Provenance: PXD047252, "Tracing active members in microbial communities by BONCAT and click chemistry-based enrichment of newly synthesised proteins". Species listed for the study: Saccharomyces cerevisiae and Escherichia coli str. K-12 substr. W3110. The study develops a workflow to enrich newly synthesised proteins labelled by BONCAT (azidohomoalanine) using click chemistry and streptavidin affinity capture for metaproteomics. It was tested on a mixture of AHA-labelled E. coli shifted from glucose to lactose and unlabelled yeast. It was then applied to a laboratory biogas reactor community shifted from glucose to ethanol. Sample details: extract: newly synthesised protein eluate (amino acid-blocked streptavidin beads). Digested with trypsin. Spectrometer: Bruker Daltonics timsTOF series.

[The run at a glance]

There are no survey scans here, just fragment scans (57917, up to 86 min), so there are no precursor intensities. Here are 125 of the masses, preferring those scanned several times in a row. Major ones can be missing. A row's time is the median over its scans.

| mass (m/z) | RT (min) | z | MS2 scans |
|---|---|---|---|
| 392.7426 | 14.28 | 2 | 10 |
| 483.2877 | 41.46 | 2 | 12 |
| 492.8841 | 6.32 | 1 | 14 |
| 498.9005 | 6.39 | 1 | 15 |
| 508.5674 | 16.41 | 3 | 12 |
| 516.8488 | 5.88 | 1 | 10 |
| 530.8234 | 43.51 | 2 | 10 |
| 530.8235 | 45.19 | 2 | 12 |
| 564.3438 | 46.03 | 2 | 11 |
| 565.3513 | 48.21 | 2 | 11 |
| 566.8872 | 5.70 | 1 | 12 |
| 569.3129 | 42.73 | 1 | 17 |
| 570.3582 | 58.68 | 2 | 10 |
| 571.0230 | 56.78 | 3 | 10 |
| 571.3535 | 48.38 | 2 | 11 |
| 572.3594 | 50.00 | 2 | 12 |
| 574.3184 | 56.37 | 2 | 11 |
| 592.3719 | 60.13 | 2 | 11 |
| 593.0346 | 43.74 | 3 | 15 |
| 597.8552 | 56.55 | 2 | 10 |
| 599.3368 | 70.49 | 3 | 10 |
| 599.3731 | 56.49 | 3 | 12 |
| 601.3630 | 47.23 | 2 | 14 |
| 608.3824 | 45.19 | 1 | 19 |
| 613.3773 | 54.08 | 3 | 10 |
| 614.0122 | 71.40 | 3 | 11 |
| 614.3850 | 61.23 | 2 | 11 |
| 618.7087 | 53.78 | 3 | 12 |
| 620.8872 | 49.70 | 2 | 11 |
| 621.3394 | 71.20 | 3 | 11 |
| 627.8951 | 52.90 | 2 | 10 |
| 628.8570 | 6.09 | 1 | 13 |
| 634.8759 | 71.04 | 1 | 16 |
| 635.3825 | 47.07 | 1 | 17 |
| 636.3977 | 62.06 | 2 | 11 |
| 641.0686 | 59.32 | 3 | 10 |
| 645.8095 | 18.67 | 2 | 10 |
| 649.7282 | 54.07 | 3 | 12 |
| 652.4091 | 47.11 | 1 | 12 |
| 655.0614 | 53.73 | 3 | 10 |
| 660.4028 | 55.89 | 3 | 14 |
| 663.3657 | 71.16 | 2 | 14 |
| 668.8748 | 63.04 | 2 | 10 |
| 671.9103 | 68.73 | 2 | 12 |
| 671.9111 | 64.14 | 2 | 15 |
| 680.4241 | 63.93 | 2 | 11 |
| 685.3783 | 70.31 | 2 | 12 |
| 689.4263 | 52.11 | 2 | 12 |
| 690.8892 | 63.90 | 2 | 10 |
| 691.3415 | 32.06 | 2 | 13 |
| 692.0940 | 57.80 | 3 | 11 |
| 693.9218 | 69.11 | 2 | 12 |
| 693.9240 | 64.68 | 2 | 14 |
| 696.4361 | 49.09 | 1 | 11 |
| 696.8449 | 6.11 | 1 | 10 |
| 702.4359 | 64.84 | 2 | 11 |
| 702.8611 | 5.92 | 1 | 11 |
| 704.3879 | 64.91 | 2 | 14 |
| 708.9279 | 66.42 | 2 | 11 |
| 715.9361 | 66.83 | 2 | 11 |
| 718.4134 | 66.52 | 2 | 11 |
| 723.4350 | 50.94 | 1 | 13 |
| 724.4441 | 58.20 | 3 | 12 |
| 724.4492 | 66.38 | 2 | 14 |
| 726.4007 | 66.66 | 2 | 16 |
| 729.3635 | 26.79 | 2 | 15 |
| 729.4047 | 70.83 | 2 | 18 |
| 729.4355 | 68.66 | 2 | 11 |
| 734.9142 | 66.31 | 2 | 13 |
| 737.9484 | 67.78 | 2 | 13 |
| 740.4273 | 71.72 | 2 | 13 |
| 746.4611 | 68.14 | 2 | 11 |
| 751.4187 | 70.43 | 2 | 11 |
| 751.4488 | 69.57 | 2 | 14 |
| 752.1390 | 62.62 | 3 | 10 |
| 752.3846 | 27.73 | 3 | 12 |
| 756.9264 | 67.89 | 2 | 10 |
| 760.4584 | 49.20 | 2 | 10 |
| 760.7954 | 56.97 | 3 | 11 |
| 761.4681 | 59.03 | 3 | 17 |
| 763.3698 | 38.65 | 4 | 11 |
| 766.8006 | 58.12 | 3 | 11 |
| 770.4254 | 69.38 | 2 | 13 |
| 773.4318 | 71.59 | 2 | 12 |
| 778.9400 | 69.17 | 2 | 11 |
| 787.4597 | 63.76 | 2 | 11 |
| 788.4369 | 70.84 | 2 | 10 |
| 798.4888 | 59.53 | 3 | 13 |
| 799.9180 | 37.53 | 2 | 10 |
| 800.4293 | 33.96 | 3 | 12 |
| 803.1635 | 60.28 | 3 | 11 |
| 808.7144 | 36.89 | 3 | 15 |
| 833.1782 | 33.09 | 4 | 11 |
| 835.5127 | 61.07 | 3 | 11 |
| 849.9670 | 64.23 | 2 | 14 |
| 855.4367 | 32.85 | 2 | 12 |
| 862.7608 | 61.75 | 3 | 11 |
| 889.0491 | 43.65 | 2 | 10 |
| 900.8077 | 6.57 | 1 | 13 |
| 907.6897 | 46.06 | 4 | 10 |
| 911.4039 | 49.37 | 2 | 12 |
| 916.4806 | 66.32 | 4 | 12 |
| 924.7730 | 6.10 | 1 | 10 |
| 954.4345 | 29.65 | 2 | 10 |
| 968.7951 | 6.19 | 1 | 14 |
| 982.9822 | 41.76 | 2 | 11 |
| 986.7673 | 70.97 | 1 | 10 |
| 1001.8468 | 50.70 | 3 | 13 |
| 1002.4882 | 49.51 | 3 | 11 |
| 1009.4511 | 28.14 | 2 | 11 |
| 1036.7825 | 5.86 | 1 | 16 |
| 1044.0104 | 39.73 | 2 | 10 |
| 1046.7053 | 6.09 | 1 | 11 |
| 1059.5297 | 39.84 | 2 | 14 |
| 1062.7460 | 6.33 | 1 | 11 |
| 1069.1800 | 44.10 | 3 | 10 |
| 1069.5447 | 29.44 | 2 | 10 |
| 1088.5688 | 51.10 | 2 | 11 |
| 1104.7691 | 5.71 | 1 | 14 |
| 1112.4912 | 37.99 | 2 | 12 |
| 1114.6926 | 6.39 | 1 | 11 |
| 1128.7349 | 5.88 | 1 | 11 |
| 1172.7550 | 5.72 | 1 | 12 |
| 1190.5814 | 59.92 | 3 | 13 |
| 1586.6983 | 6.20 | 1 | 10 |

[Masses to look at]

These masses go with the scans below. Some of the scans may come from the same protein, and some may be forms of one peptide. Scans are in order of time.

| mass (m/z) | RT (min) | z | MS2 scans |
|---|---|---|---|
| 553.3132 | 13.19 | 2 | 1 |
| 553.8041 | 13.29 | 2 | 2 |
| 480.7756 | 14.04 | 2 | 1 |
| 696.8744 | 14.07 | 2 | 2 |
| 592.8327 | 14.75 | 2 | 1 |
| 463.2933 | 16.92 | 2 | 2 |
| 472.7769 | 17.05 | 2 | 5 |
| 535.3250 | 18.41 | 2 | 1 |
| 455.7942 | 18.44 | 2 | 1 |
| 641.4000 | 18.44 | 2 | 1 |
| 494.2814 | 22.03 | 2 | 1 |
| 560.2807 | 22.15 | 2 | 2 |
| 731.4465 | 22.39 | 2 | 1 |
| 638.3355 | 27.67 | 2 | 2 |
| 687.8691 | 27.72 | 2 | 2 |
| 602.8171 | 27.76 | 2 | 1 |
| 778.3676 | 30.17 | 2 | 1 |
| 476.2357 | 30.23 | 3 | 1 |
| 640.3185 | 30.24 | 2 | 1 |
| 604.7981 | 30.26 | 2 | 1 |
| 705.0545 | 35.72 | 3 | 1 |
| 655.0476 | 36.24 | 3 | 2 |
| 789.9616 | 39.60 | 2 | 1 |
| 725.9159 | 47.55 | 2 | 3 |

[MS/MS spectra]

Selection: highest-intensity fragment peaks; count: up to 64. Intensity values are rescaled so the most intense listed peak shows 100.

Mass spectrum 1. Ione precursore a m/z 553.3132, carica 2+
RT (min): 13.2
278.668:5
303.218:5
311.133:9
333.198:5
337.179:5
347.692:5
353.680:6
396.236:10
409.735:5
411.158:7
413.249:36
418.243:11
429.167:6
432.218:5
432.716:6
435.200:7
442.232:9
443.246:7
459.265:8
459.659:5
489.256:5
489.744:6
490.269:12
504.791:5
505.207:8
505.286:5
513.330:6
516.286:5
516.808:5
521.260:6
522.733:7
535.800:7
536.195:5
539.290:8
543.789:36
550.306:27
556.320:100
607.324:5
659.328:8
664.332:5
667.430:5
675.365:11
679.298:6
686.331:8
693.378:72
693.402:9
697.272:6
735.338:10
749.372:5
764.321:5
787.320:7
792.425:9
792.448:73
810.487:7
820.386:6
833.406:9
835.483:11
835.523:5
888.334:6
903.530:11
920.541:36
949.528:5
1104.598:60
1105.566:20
Candidates:
1. GQKVHPNGIR (prob. 0.99)
From: Small ribosomal subunit protein uS3 (rpsC, P0A7V5)
Peaks accounted for: y_4 (459.27); y_5 (556.32); y_5^2+ (278.67); y_6 (693.38); y_7 (792.45); y_8 (920.54); b_4 (413.25); b_5 (550.31); y_4-NH3 (442.23); y_5-NH3 (539.29); y_8-NH3 (903.53); y_9-NH3^2+ (516.29)

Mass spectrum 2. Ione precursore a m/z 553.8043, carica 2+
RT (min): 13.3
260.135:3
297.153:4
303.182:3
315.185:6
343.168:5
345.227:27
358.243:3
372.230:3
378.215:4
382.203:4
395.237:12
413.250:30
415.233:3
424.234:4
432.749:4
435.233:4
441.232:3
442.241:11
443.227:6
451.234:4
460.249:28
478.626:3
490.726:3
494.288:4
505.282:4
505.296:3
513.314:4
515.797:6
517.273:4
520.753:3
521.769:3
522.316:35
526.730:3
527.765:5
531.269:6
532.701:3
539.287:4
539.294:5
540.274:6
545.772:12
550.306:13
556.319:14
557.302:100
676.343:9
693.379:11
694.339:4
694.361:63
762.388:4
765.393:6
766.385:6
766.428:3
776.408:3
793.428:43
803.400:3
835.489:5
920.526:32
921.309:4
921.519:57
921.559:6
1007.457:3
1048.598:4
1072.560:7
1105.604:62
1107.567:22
Compared with scan 1, the neutral mass is about 0.98 Da heavier. Recurring here: that scan's b_4 and b_5. Moved by the same mass: scan 1's y_4 to 460.25, y_5 to 557.30, y_6 to 694.36, y_7 to 793.43, y_8 to 921.52.
Candidates:
1. GQKVHPN[+0.9840]GIR (prob. 0.99)
From: Small ribosomal subunit protein uS3 (rpsC, P0A7V5)
Peaks accounted for: y_3 (345.23); y_4 (460.25); y_5 (557.30); y_6 (694.36); y_7 (793.43); y_8 (921.52); b_4 (413.25); b_5 (550.31); b_7 (762.39); y_4-H2O (442.24); y_4-NH3 (443.23); y_5-NH3 (540.27); y_7-NH3 (776.41); b_3-NH3 (297.15); b_4-H2O (395.24); a_5 (522.32)

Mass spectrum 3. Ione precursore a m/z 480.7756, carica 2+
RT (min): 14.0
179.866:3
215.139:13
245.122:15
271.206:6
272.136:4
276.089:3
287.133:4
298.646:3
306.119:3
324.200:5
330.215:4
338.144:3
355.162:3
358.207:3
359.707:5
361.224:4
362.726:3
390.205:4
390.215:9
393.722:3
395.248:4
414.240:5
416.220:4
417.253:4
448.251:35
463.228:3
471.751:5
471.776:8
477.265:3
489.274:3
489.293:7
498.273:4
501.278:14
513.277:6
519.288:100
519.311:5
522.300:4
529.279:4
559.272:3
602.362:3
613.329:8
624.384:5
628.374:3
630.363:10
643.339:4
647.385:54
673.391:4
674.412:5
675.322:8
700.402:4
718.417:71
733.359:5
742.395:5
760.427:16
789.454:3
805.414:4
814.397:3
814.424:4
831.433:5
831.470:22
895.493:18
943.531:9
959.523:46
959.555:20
Candidates:
1. ELAKASVSR (prob. 0.99)
From: Small ribosomal subunit protein uS3 (rpsC, P0A7V5)
Peaks accounted for: y_3 (361.22); y_4 (448.25); y_5 (519.29); y_6 (647.39); y_6^2+ (324.20); y_7 (718.42); b_8^2+ (393.72); y_2-NH3 (245.12); y_5-H2O (501.28); y_6-NH3 (630.36); y_7-H2O (700.40); a_2 (215.14); precursor-H2O^2+ (471.78); internal-AKAS (358.21)

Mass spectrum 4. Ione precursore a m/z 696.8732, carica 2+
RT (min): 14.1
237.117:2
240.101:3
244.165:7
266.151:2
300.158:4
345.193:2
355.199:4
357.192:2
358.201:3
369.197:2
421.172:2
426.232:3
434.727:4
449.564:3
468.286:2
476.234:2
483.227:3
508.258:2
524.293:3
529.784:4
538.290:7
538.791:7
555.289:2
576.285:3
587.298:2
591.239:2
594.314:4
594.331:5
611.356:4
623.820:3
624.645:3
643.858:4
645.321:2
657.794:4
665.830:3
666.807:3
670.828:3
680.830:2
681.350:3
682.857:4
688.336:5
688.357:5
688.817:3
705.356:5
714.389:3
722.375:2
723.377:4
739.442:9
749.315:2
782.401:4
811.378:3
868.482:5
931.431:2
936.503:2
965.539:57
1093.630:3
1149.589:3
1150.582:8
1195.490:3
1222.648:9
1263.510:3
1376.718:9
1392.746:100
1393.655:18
Candidates:
1. AVEQPEKPAAQPK (prob. 0.99)
From: Small ribosomal subunit protein uS3 (rpsC, P0A7V5)
Peaks accounted for: y_2 (244.17); y_6 (611.36); y_7 (739.44); y_8 (868.48); y_9 (965.54); y_11 (1222.65); b_3 (300.16); b_7 (782.40); b_11 (1149.59); b_12^2+ (623.82); y_3-NH3 (355.20); y_4-NH3 (426.23); y_6-NH3 (594.33); y_10-H2O^2+ (538.29); y_10-NH3^2+ (538.79); precursor-NH3^2+ (688.36); precursor (1392.75)

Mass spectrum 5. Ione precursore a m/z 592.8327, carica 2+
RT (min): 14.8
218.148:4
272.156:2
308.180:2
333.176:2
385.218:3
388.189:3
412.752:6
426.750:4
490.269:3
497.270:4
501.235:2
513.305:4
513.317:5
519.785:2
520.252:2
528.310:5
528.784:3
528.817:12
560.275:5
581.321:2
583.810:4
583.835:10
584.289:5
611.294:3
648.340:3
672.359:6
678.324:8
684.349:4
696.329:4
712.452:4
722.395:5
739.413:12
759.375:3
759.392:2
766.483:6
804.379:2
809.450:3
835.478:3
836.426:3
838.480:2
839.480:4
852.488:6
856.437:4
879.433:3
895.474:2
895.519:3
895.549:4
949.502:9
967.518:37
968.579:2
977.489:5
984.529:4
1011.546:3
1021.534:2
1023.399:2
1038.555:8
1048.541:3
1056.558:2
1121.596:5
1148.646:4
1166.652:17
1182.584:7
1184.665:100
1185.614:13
Candidates:
1. EVRKPELDAK (prob. 0.99)
From: Small ribosomal subunit protein uS3 (rpsC, P0A7V5)
Peaks accounted for: y_2 (218.15); y_3 (333.18); y_6 (672.36); y_9^2+ (528.31); b_3 (385.22); b_4 (513.32); b_6 (739.41); b_7 (852.49); b_7^2+ (426.75); b_8 (967.52); b_9 (1038.56); b_9^2+ (519.79); b_6-NH3 (722.40); b_7-NH3 (835.48); b_8-H2O (949.50); b_9-NH3 (1021.53); precursor-H2O^2+ (583.84); precursor (1184.67)

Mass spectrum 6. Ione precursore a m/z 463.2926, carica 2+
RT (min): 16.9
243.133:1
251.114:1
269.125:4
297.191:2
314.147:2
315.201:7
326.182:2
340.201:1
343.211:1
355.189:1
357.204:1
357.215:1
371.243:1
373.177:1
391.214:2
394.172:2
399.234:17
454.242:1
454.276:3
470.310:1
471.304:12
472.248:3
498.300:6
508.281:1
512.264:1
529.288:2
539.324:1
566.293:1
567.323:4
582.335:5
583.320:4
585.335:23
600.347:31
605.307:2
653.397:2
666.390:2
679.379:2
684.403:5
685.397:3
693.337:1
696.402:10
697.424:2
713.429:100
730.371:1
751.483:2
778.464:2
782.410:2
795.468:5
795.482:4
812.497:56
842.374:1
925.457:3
Candidates:
1. IVIERPAK (prob. 0.99)
From: Small ribosomal subunit protein uS3 (rpsC, P0A7V5)
Peaks accounted for: y_3 (315.20); y_4 (471.30); y_5 (600.35); y_6 (713.43); y_6^2+ (357.22); y_7 (812.50); y_4-NH3 (454.28); y_5-H2O (582.34); y_5-NH3 (583.32); y_6-NH3 (696.40); y_7-NH3 (795.47); b_5-H2O^2+ (297.19); internal-IE (243.13); internal-IER (399.23); internal-ERPA (454.24); internal-VIER (498.30)

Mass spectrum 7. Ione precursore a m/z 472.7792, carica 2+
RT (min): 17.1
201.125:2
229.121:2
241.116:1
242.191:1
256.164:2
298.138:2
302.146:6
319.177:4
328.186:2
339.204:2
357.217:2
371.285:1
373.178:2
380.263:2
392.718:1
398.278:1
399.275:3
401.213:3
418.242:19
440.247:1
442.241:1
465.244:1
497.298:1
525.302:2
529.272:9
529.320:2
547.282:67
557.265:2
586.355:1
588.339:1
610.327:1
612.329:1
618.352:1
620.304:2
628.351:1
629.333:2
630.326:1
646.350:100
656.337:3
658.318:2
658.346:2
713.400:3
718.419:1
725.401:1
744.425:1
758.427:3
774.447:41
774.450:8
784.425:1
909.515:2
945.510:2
Candidates:
1. GIKVEVSGR (prob. 0.99)
From: Small ribosomal subunit protein uS3 (rpsC, P0A7V5)
Peaks accounted for: y_3 (319.18); y_4 (418.24); y_5 (547.28); y_6 (646.35); y_7 (774.45); b_4 (398.28); b_7^2+ (357.22); y_3-NH3 (302.15); y_4-NH3 (401.21); y_5-H2O (529.27); y_6-H2O (628.35); y_6-NH3 (629.33); b_4-H2O (380.26); internal-VE-CO (201.13); internal-VE (229.12); internal-VEV (328.19)

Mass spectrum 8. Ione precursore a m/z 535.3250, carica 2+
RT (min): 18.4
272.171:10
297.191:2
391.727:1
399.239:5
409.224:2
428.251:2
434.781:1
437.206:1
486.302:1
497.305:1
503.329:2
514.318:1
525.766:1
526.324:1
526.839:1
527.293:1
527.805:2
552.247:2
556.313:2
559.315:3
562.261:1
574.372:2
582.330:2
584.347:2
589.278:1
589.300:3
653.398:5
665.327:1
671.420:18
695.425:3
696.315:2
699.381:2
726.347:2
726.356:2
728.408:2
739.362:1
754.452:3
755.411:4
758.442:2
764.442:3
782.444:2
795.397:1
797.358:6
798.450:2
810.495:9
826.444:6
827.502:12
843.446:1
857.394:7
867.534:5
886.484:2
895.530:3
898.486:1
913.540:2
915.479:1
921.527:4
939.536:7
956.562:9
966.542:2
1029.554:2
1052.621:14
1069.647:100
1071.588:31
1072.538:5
Candidates:
1. IERPAKSIR (prob. 0.99)
From: Small ribosomal subunit protein uS3 (rpsC, P0A7V5)
Peaks accounted for: y_4 (503.33); y_5 (574.37); y_6 (671.42); y_8 (956.56); b_3 (399.24); b_6 (695.43); b_7 (782.44); b_7^2+ (391.73); b_8 (895.53); y_4-NH3 (486.30); y_6-H2O (653.40); y_7-NH3 (810.50); y_8-NH3 (939.54); b_7-H2O (764.44); a_7 (754.45); a_8 (867.53); precursor-H2O^2+ (526.32); precursor (1069.65); internal-PAK (297.19); internal-PAKSI (497.31)

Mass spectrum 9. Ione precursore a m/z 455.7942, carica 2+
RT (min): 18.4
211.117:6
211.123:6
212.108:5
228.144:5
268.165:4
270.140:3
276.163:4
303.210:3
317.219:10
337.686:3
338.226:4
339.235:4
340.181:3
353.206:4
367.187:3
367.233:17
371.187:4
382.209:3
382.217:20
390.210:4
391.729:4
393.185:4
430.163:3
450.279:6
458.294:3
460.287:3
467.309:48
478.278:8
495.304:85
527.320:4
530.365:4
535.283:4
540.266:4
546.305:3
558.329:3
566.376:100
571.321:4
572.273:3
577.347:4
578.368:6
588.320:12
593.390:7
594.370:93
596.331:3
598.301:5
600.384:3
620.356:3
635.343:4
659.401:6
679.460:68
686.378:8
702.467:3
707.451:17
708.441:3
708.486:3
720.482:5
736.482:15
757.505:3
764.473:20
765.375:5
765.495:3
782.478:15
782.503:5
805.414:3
Candidates:
1. ARPGIVIGK (prob. 0.99)
From: Small ribosomal subunit protein uS3 (rpsC, P0A7V5)
Peaks accounted for: y_3 (317.22); b_2 (228.14); b_4 (382.22); b_5 (495.30); b_6 (594.37); b_7 (707.45); b_8 (764.47); b_2-NH3 (211.12); b_5-NH3 (478.28); b_6-NH3 (577.35); a_5 (467.31); a_6 (566.38); a_7 (679.46); a_8 (736.48); internal-PGI (268.17); internal-PGIV (367.23)

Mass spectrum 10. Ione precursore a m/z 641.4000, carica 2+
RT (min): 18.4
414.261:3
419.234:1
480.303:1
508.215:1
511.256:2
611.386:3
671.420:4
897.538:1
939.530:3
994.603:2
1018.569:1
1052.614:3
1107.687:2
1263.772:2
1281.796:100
Against scan 8, this peptide measures about 212.15 Da heavier. Shared peaks include that scan's y_6. Moved by the same mass: scan 8's b_3 to 611.39 (b_5 here), b_7 to 994.60 (b_9 here), b_8 to 1107.69 (b_10 here).
Candidates:
1. IVIERPAKSIR (prob. 0.90)
From: Small ribosomal subunit protein uS3 (rpsC, P0A7V5)
Peaks accounted for: y_6 (671.42); y_7^2+ (414.26); b_5 (611.39); b_9 (994.60); b_10 (1107.69); y_8-NH3 (939.53); y_9-NH3 (1052.61); precursor (1281.80)

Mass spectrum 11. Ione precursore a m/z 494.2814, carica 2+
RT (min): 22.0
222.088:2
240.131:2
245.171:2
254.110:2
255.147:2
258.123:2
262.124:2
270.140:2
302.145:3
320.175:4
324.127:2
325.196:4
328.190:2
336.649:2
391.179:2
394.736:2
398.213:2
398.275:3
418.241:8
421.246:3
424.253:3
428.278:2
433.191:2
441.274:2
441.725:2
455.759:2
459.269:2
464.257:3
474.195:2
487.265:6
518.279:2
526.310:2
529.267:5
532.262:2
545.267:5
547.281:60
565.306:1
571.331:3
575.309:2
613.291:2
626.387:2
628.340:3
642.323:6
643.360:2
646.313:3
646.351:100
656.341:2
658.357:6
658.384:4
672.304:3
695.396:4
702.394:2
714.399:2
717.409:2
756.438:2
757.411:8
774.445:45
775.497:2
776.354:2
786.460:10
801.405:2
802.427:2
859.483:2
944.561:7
Against scan 7, the neutral mass is about 43.00 Da heavier. Shared peaks include scan 7's y_4, y_5, y_6 and y_7. Moved by the same mass: scan 7's b_4 to 441.27.
Candidates:
1. [+43.0058]-GIKVEVSGR (prob. 0.80)
From: Small ribosomal subunit protein uS3 (rpsC, P0A7V5), if the peptide is right
Peaks accounted for: y_4 (418.24); y_5 (547.28); y_6 (646.35); y_7 (774.45); b_4 (441.27); y_3-NH3 (302.15); y_5-H2O (529.27); y_6-H2O (628.34); y_7-NH3 (757.41); b_4-NH3 (424.25)

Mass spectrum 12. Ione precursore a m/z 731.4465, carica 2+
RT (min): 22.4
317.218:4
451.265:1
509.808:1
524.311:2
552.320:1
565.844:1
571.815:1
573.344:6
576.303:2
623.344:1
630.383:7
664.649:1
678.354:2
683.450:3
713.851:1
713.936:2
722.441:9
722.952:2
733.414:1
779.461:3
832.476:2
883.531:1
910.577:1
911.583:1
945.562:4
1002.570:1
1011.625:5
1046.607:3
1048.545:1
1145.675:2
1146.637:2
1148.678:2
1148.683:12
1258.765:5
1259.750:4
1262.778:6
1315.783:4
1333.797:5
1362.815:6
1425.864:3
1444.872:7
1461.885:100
Relative to scan 9, the neutral mass is about 551.30 Da heavier. Shared peaks include that scan's y_3. Shifted by that mass: that scan's b_2 to 779.46 (b_7 here), b_5 to 1046.61 (b_10 here), b_6 to 1145.68 (b_11 here), b_7 to 1258.77 (b_12 here), b_8 to 1315.78 (b_13 here).
Candidates:
1. VTIHTARPGIVIGK (prob. 0.99)
From: Small ribosomal subunit protein uS3 (rpsC, P0A7V5)
Peaks accounted for: y_3 (317.22); y_7 (683.45); y_9 (910.58); y_10 (1011.63); y_11 (1148.68); y_13 (1362.82); b_4 (451.27); b_5 (552.32); b_6 (623.34); b_7 (779.46); b_10 (1046.61); b_11 (1145.68); b_11^2+ (573.34); b_12 (1258.77); b_13 (1315.78); y_11-H2O^2+ (565.84); precursor-H2O^2+ (722.44); precursor (1461.89); y_9 isotope (911.58)

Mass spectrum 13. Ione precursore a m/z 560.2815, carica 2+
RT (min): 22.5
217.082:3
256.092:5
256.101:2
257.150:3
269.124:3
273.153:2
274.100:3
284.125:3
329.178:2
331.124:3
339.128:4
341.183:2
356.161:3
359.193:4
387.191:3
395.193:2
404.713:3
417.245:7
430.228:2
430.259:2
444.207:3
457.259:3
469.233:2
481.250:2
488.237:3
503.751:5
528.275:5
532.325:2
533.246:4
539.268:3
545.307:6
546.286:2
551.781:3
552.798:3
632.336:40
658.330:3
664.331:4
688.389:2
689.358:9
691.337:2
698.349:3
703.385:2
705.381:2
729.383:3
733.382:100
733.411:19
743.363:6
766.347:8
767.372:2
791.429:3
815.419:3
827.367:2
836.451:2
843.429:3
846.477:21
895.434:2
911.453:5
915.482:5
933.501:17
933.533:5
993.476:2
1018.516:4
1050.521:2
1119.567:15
Candidates:
1. ADSITSQLER (prob. 0.99)
From: Small ribosomal subunit protein uS3 (rpsC, P0A7V5)
Peaks accounted for: y_3 (417.25); y_4 (545.31); y_5 (632.34); y_6 (733.38); y_7 (846.48); y_8 (933.50); b_3 (274.10); b_4 (387.19); b_5 (488.24); y_4-NH3 (528.28); y_8-H2O (915.48); b_3-H2O (256.09); a_4 (359.19); precursor-NH3^2+ (551.78); precursor (1119.57); internal-ITSQ (430.23)

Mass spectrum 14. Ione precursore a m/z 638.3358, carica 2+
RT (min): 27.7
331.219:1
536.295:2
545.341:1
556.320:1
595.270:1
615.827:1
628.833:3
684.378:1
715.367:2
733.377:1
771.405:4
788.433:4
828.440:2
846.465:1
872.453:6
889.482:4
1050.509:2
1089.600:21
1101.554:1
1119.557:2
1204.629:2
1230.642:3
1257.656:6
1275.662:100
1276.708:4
Relative to scan 13, the neutral mass is about 156.11 Da heavier. Moved by the same mass: scan 13's y_5 to 788.43 (y_6 here), y_6 to 889.48 (y_7 here), y_8 to 1089.60 (y_9 here).
Candidates:
1. ADSITSQLERR (prob. 0.99)
From: Small ribosomal subunit protein uS3 (rpsC, P0A7V5)
Peaks accounted for: y_2 (331.22); y_6 (788.43); y_7 (889.48); y_9 (1089.60); y_10 (1204.63); b_10 (1101.55); y_4-NH3 (556.32); y_5-NH3 (684.38); y_6-NH3 (771.41); y_7-NH3 (872.45); y_9-H2O^2+ (536.30); precursor (1275.66)

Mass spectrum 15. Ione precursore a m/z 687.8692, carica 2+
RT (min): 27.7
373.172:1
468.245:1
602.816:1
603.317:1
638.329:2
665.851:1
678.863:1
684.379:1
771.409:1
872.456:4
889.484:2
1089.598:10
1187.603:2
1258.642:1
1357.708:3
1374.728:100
Candidates:
1. VADSITSQLERR (prob. 0.90)
From: Small ribosomal subunit protein uS3 (rpsC, P0A7V5)
Peaks accounted for: y_7 (889.48); y_9 (1089.60); y_10^2+ (602.82); y_11^2+ (638.33); b_4 (373.17); y_5-NH3 (684.38); y_6-NH3 (771.41); y_7-NH3 (872.46); y_10-NH3 (1187.60); y_11-NH3 (1258.64); b_5-H2O (468.25); precursor-H2O^2+ (678.86); precursor (1374.73); y_10^2+ isotope (603.32)

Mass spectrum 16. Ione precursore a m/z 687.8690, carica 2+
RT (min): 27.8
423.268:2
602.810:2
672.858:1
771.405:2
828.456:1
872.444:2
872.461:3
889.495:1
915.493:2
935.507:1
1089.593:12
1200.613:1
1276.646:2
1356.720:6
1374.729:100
Same precursor as scan 15 and at about the same time. The peaks in common include that scan's y_7, y_9 and y_10^2+.
Candidates:
1. VADSITSQLERR (prob. 0.90)
From: Small ribosomal subunit protein uS3 (rpsC, P0A7V5)
Peaks accounted for: y_7 (889.50); y_9 (1089.59); y_10^2+ (602.81); b_9 (915.49); b_11 (1200.61); y_6-NH3 (771.41); y_7-NH3 (872.46); precursor (1374.73)

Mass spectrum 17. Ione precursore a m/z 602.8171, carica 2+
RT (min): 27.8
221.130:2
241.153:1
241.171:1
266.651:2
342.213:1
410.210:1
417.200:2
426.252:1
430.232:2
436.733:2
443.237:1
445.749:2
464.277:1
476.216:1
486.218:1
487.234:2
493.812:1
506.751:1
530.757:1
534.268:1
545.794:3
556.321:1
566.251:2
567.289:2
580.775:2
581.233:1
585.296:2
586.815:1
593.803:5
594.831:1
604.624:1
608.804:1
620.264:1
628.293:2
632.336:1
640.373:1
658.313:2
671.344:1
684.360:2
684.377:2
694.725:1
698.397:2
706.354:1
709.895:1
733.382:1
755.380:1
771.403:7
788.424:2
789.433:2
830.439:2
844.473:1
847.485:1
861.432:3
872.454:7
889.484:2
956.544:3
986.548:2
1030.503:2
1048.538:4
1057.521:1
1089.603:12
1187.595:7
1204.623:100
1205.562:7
Against scan 14, this peptide measures about 71.04 Da lighter. The peaks in common include that scan's y_6, y_7 and y_9. Shifted by that mass: scan 14's b_10 to 1030.50 (b_9 here).
Candidates:
1. DSITSQLERR (prob. 0.80)
From: Small ribosomal subunit protein uS3 (rpsC, P0A7V5), if the peptide is right
Peaks accounted for: y_6 (788.42); y_7 (889.48); y_9 (1089.60); b_4 (417.20); b_9 (1030.50); y_3-NH3 (443.24); y_4-NH3 (556.32); y_5-NH3 (684.38); y_6-NH3 (771.40); y_7-NH3 (872.45); y_7-NH3^2+ (436.73); b_5-H2O (486.22); b_9-H2O^2+ (506.75); precursor-H2O^2+ (593.80); precursor (1204.62); internal-ITSQ (430.23)

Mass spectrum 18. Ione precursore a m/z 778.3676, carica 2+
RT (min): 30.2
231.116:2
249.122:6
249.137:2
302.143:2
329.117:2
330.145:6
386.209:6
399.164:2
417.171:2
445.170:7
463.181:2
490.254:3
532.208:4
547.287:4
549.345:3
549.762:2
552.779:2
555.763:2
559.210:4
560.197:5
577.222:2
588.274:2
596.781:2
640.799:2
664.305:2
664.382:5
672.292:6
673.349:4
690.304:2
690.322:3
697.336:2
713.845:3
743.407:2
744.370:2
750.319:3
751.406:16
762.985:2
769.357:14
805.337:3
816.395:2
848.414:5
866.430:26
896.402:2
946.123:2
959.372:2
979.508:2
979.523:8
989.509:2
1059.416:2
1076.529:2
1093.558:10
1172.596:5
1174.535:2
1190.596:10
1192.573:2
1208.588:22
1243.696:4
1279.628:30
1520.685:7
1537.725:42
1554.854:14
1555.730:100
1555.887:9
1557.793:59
Candidates:
1. EFADNLDSDFKVR (prob. 0.99)
From: Small ribosomal subunit protein uS3 (rpsC, P0A7V5)
Peaks accounted for: y_4 (549.35); y_5 (664.38); y_6 (751.41); y_7 (866.43); y_8 (979.52); y_9 (1093.56); y_9^2+ (547.29); y_10 (1208.59); y_11 (1279.63); y_12^2+ (713.85); b_4 (463.18); b_5 (577.22); b_6 (690.30); b_7 (805.34); y_7-H2O (848.41); y_9-NH3 (1076.53); y_10-H2O (1190.60); b_3-H2O (330.15); b_4-H2O (445.17); b_5-H2O (559.21); b_5-NH3 (560.20); b_6-H2O (672.29); a_2 (249.12); precursor-H2O^2+ (769.36); precursor (1555.73)

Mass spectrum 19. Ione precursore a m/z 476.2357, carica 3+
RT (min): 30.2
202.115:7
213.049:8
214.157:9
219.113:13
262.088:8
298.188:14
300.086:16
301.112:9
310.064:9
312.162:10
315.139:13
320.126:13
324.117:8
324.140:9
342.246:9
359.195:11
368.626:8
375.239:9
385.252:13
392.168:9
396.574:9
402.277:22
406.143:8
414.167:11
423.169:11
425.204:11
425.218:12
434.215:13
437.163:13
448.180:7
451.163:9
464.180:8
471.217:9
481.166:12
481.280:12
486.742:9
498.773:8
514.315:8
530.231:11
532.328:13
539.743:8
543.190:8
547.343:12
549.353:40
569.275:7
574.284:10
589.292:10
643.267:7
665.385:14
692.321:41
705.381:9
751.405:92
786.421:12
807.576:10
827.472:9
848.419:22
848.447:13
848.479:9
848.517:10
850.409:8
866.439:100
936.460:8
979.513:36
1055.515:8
Against scan 18, this peptide measures about 129.04 Da lighter. The peaks in common include that scan's y_4, y_6, y_7 and y_8. Moved by the same mass: scan 18's b_5 to 448.18 (b_4 here).
Candidates:
1. FADNLDSDFKVR (prob. 0.99)
From: Small ribosomal subunit protein uS3 (rpsC, P0A7V5)
Peaks accounted for: y_3 (402.28); y_4 (549.35); y_6 (751.41); y_7 (866.44); y_8 (979.51); b_2 (219.11); b_4 (448.18); y_3-NH3 (385.25); y_4-NH3 (532.33); y_7-H2O (848.42); y_7-NH3^2+ (425.20); internal-ADN (301.11); internal-FKV (375.24)

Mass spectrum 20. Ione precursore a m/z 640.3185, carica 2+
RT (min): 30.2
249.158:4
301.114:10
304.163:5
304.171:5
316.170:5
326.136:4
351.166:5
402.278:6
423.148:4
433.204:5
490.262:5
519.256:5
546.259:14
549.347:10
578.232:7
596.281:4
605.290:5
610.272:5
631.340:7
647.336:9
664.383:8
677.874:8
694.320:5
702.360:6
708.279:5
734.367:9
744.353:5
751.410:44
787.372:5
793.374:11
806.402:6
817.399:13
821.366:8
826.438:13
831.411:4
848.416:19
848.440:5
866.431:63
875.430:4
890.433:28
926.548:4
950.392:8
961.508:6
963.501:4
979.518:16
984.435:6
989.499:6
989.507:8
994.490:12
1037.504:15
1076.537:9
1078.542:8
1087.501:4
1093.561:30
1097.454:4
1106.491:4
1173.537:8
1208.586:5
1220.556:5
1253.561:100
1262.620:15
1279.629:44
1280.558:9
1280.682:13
Against scan 19, this peptide measures about 147.06 Da lighter. Shared peaks include scan 19's y_3, y_4, y_6, y_7 and y_8. Shifted by that mass: that scan's b_4 to 301.11 (b_3 here).
Candidates:
1. ADNLDSDFKVR (prob. 0.99)
From: Small ribosomal subunit protein uS3 (rpsC, P0A7V5)
Peaks accounted for: y_3 (402.28); y_4 (549.35); y_5 (664.38); y_6 (751.41); y_7 (866.43); y_8 (979.52); y_8^2+ (490.26); y_9 (1093.56); y_10 (1208.59); b_3 (301.11); y_7-H2O (848.42); y_8-H2O (961.51); y_9-NH3 (1076.54); y_10-NH3^2+ (596.28); b_10-H2O (1087.50); precursor (1279.63)

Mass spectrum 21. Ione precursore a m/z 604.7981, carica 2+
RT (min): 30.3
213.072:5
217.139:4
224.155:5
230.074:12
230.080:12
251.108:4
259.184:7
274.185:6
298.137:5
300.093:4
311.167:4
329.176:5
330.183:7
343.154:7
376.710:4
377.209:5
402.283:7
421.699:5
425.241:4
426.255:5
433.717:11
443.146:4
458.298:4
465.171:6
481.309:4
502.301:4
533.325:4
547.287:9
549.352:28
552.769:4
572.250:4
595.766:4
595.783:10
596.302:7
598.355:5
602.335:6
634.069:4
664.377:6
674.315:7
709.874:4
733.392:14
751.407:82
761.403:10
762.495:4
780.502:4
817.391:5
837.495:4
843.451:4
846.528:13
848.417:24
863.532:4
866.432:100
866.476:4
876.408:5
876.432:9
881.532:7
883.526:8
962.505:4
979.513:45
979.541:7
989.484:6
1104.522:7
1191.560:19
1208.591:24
Compared with scan 20, the neutral mass is about 71.04 Da lighter. The peaks in common include scan 20's y_3, y_4, y_5, y_6, y_7 and y_8. Shifted by that mass: that scan's b_3 to 230.07 (b_2 here).
Candidates:
1. DNLDSDFKVR (prob. 0.99)
From: Small ribosomal subunit protein uS3 (rpsC, P0A7V5)
Peaks accounted for: y_2 (274.19); y_3 (402.28); y_4 (549.35); y_5 (664.38); y_6 (751.41); y_7 (866.43); y_7^2+ (433.72); y_8 (979.51); y_9^2+ (547.29); b_2 (230.07); y_6-H2O (733.39); y_7-H2O (848.42); y_8-NH3 (962.51); precursor-H2O^2+ (595.78); precursor (1208.59)

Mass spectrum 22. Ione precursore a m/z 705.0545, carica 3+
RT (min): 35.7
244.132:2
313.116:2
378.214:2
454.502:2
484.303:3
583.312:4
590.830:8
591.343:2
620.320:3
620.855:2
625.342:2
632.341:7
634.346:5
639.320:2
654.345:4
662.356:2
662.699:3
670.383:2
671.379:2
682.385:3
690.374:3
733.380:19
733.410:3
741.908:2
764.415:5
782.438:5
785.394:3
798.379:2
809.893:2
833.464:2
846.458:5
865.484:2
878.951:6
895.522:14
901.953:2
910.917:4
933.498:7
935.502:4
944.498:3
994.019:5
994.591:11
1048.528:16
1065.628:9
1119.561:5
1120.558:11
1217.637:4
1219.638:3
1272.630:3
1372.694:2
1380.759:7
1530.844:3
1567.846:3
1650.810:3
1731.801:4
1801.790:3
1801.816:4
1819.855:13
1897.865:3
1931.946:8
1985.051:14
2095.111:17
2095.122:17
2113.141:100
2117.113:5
Against scan 13, this peptide measures about 993.59 Da heavier. Shared peaks include scan 13's y_5, y_6, y_7 and y_8. Moved by the same mass: scan 13's b_4 to 1380.76 (b_13 here).
Candidates:
1. KPELDAKLVADSITSQLER (prob. 0.99)
From: Small ribosomal subunit protein uS3 (rpsC, P0A7V5)
Peaks accounted for: y_5 (632.34); y_6 (733.38); y_7 (846.46); y_8 (933.50); y_9 (1048.53); y_10 (1119.56); y_14 (1530.84); y_17^2+ (944.50); y_18 (1985.05); y_18^3+ (662.36); b_5 (583.31); b_6 (654.35); b_7 (782.44); b_8 (895.52); b_9 (994.59); b_10 (1065.63); b_11^2+ (590.83); b_12^2+ (634.35); b_13 (1380.76); y_17-H2O^2+ (935.50); b_12-H2O^2+ (625.34); precursor (2113.14)

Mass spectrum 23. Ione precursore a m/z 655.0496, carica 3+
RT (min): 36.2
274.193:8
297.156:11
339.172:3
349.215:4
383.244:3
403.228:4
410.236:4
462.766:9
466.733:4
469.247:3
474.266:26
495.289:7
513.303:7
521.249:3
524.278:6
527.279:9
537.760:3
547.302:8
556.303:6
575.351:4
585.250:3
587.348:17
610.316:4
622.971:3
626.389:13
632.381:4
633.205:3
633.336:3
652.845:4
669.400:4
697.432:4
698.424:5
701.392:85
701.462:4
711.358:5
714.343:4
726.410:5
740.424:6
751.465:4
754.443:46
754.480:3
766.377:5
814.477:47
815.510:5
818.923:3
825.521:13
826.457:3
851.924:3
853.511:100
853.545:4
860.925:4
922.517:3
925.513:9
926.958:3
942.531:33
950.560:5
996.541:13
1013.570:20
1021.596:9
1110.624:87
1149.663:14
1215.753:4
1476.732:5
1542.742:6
Candidates:
1. KVVADIAGVPAQINIAEVR (prob. 0.99)
From: Small ribosomal subunit protein uS3 (rpsC, P0A7V5)
Peaks accounted for: y_3 (403.23); y_4 (474.27); y_5 (587.35); y_6 (701.39); y_7 (814.48); y_8 (942.53); y_9 (1013.57); y_10 (1110.62); b_5 (513.30); b_6 (626.39); b_7^2+ (349.22); b_8 (754.44); b_9 (853.51); b_10 (950.56); b_11 (1021.60); b_12 (1149.66); y_8-NH3 (925.51); y_8-H2O^2+ (462.77); y_9-NH3 (996.54); y_10-NH3^2+ (547.30); b_5-H2O (495.29); a_9 (825.52); internal-PAQ (297.16); internal-PAQI (410.24); internal-PAQIN (524.28)

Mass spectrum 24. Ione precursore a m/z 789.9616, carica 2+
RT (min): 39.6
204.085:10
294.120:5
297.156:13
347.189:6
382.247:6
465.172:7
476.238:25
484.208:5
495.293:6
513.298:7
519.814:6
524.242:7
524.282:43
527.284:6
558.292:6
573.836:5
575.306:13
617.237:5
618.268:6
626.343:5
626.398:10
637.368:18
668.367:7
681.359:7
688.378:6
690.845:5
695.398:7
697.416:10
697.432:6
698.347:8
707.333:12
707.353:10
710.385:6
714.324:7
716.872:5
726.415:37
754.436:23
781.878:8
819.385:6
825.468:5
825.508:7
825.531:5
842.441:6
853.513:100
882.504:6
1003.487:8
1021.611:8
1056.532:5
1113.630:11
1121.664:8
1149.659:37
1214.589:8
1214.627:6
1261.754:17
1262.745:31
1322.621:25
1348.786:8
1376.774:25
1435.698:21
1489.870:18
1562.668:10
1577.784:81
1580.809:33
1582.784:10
Relative to scan 23, this peptide measures about 384.22 Da lighter. Shared peaks include that scan's b_5, b_6, b_8, b_9, b_11 and b_12. Shifted by that mass: scan 23's y_10 to 726.42 (y_7 here).
Candidates:
1. KVVADIAGVPAQINIA (prob. 0.99)
From: Small ribosomal subunit protein uS3 (rpsC, P0A7V5)
Peaks accounted for: y_7 (726.42); y_8 (825.47); y_9 (882.50); b_5 (513.30); b_6 (626.40); b_7 (697.43); b_8 (754.44); b_9 (853.51); b_11 (1021.61); b_12 (1149.66); b_13 (1262.75); b_14 (1376.77); b_15 (1489.87); b_5-H2O (495.29); a_12 (1121.66); a_14 (1348.79); internal-PAQ (297.16); internal-PAQIN (524.28); internal-PAQINI (637.37)

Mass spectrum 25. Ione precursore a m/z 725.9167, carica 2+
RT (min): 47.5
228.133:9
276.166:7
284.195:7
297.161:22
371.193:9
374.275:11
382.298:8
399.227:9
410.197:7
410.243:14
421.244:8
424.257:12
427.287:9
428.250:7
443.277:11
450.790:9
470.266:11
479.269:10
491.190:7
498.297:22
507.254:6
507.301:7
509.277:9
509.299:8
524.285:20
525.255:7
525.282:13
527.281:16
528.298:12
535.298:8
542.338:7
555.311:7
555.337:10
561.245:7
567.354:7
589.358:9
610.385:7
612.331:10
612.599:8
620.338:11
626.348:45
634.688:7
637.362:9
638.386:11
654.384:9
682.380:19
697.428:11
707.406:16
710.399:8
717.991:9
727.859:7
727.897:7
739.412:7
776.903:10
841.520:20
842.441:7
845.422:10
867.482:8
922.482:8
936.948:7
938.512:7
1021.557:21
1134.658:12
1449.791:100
Against scan 24, this peptide measures about 128.09 Da lighter. Shifted by that mass: that scan's b_6 to 498.30 (b_5 here), b_8 to 626.35 (b_7 here), b_12 to 1021.56 (b_11 here), b_13 to 1134.66 (b_12 here).
Candidates:
1. VVADIAGVPAQINIA (prob. 0.65)
From: Small ribosomal subunit protein uS3 (rpsC, P0A7V5), if the peptide is right
Peaks accounted for: b_5 (498.30); b_7 (626.35); b_11 (1021.56); b_12 (1134.66); y_6-NH3 (612.33); b_8-H2O (707.41)

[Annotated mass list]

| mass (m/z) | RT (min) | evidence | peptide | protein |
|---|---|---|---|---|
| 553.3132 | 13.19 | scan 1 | GQKVHPNGIR | rpsC |
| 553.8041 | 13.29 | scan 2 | GQKVHPN[+0.9840]GIR | rpsC |
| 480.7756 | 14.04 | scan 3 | ELAKASVSR | rpsC |
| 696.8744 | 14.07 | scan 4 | AVEQPEKPAAQPK | rpsC |
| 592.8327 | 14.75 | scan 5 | EVRKPELDAK | rpsC |
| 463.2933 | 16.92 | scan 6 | IVIERPAK | rpsC |
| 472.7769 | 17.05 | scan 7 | GIKVEVSGR | rpsC |
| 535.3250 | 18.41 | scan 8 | IERPAKSIR | rpsC |
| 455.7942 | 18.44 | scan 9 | ARPGIVIGK | rpsC |
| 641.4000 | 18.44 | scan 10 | IVIERPAKSIR | rpsC |
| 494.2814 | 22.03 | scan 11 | [+43.0058]-GIKVEVSGR (uncertain) | rpsC, if the peptide is right |
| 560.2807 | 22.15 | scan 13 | ADSITSQLER | rpsC |
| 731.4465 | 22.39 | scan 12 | VTIHTARPGIVIGK | rpsC |
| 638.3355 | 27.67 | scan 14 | ADSITSQLERR | rpsC |
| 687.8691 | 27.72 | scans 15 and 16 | VADSITSQLERR | rpsC |
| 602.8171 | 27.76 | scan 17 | DSITSQLERR (uncertain) | rpsC, if the peptide is right |
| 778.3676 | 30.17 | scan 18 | EFADNLDSDFKVR | rpsC |
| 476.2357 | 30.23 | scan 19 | FADNLDSDFKVR | rpsC |
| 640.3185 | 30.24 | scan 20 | ADNLDSDFKVR | rpsC |
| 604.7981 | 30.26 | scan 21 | DNLDSDFKVR | rpsC |
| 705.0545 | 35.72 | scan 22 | KPELDAKLVADSITSQLER | rpsC |
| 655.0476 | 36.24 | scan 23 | KVVADIAGVPAQINIAEVR | rpsC |
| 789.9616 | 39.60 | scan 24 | KVVADIAGVPAQINIA | rpsC |
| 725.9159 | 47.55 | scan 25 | VVADIAGVPAQINIA (uncertain) | rpsC, if the peptide is right |

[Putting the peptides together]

- Scans 1, 2, 3, 4, 5, 6, 7, 8, 9, 10, 12, 13, 14, 15, 16, 18, 19, 20, 21, 22, 23 and 24: 20 peptides of Small ribosomal subunit protein uS3 (rpsC, P0A7V5). These scans cover residues 2-11, 28-40, 46-79, 89-127, 148-156 and 213-225 of its 233 residues. Scans 11, 17 and 25 may belong here too.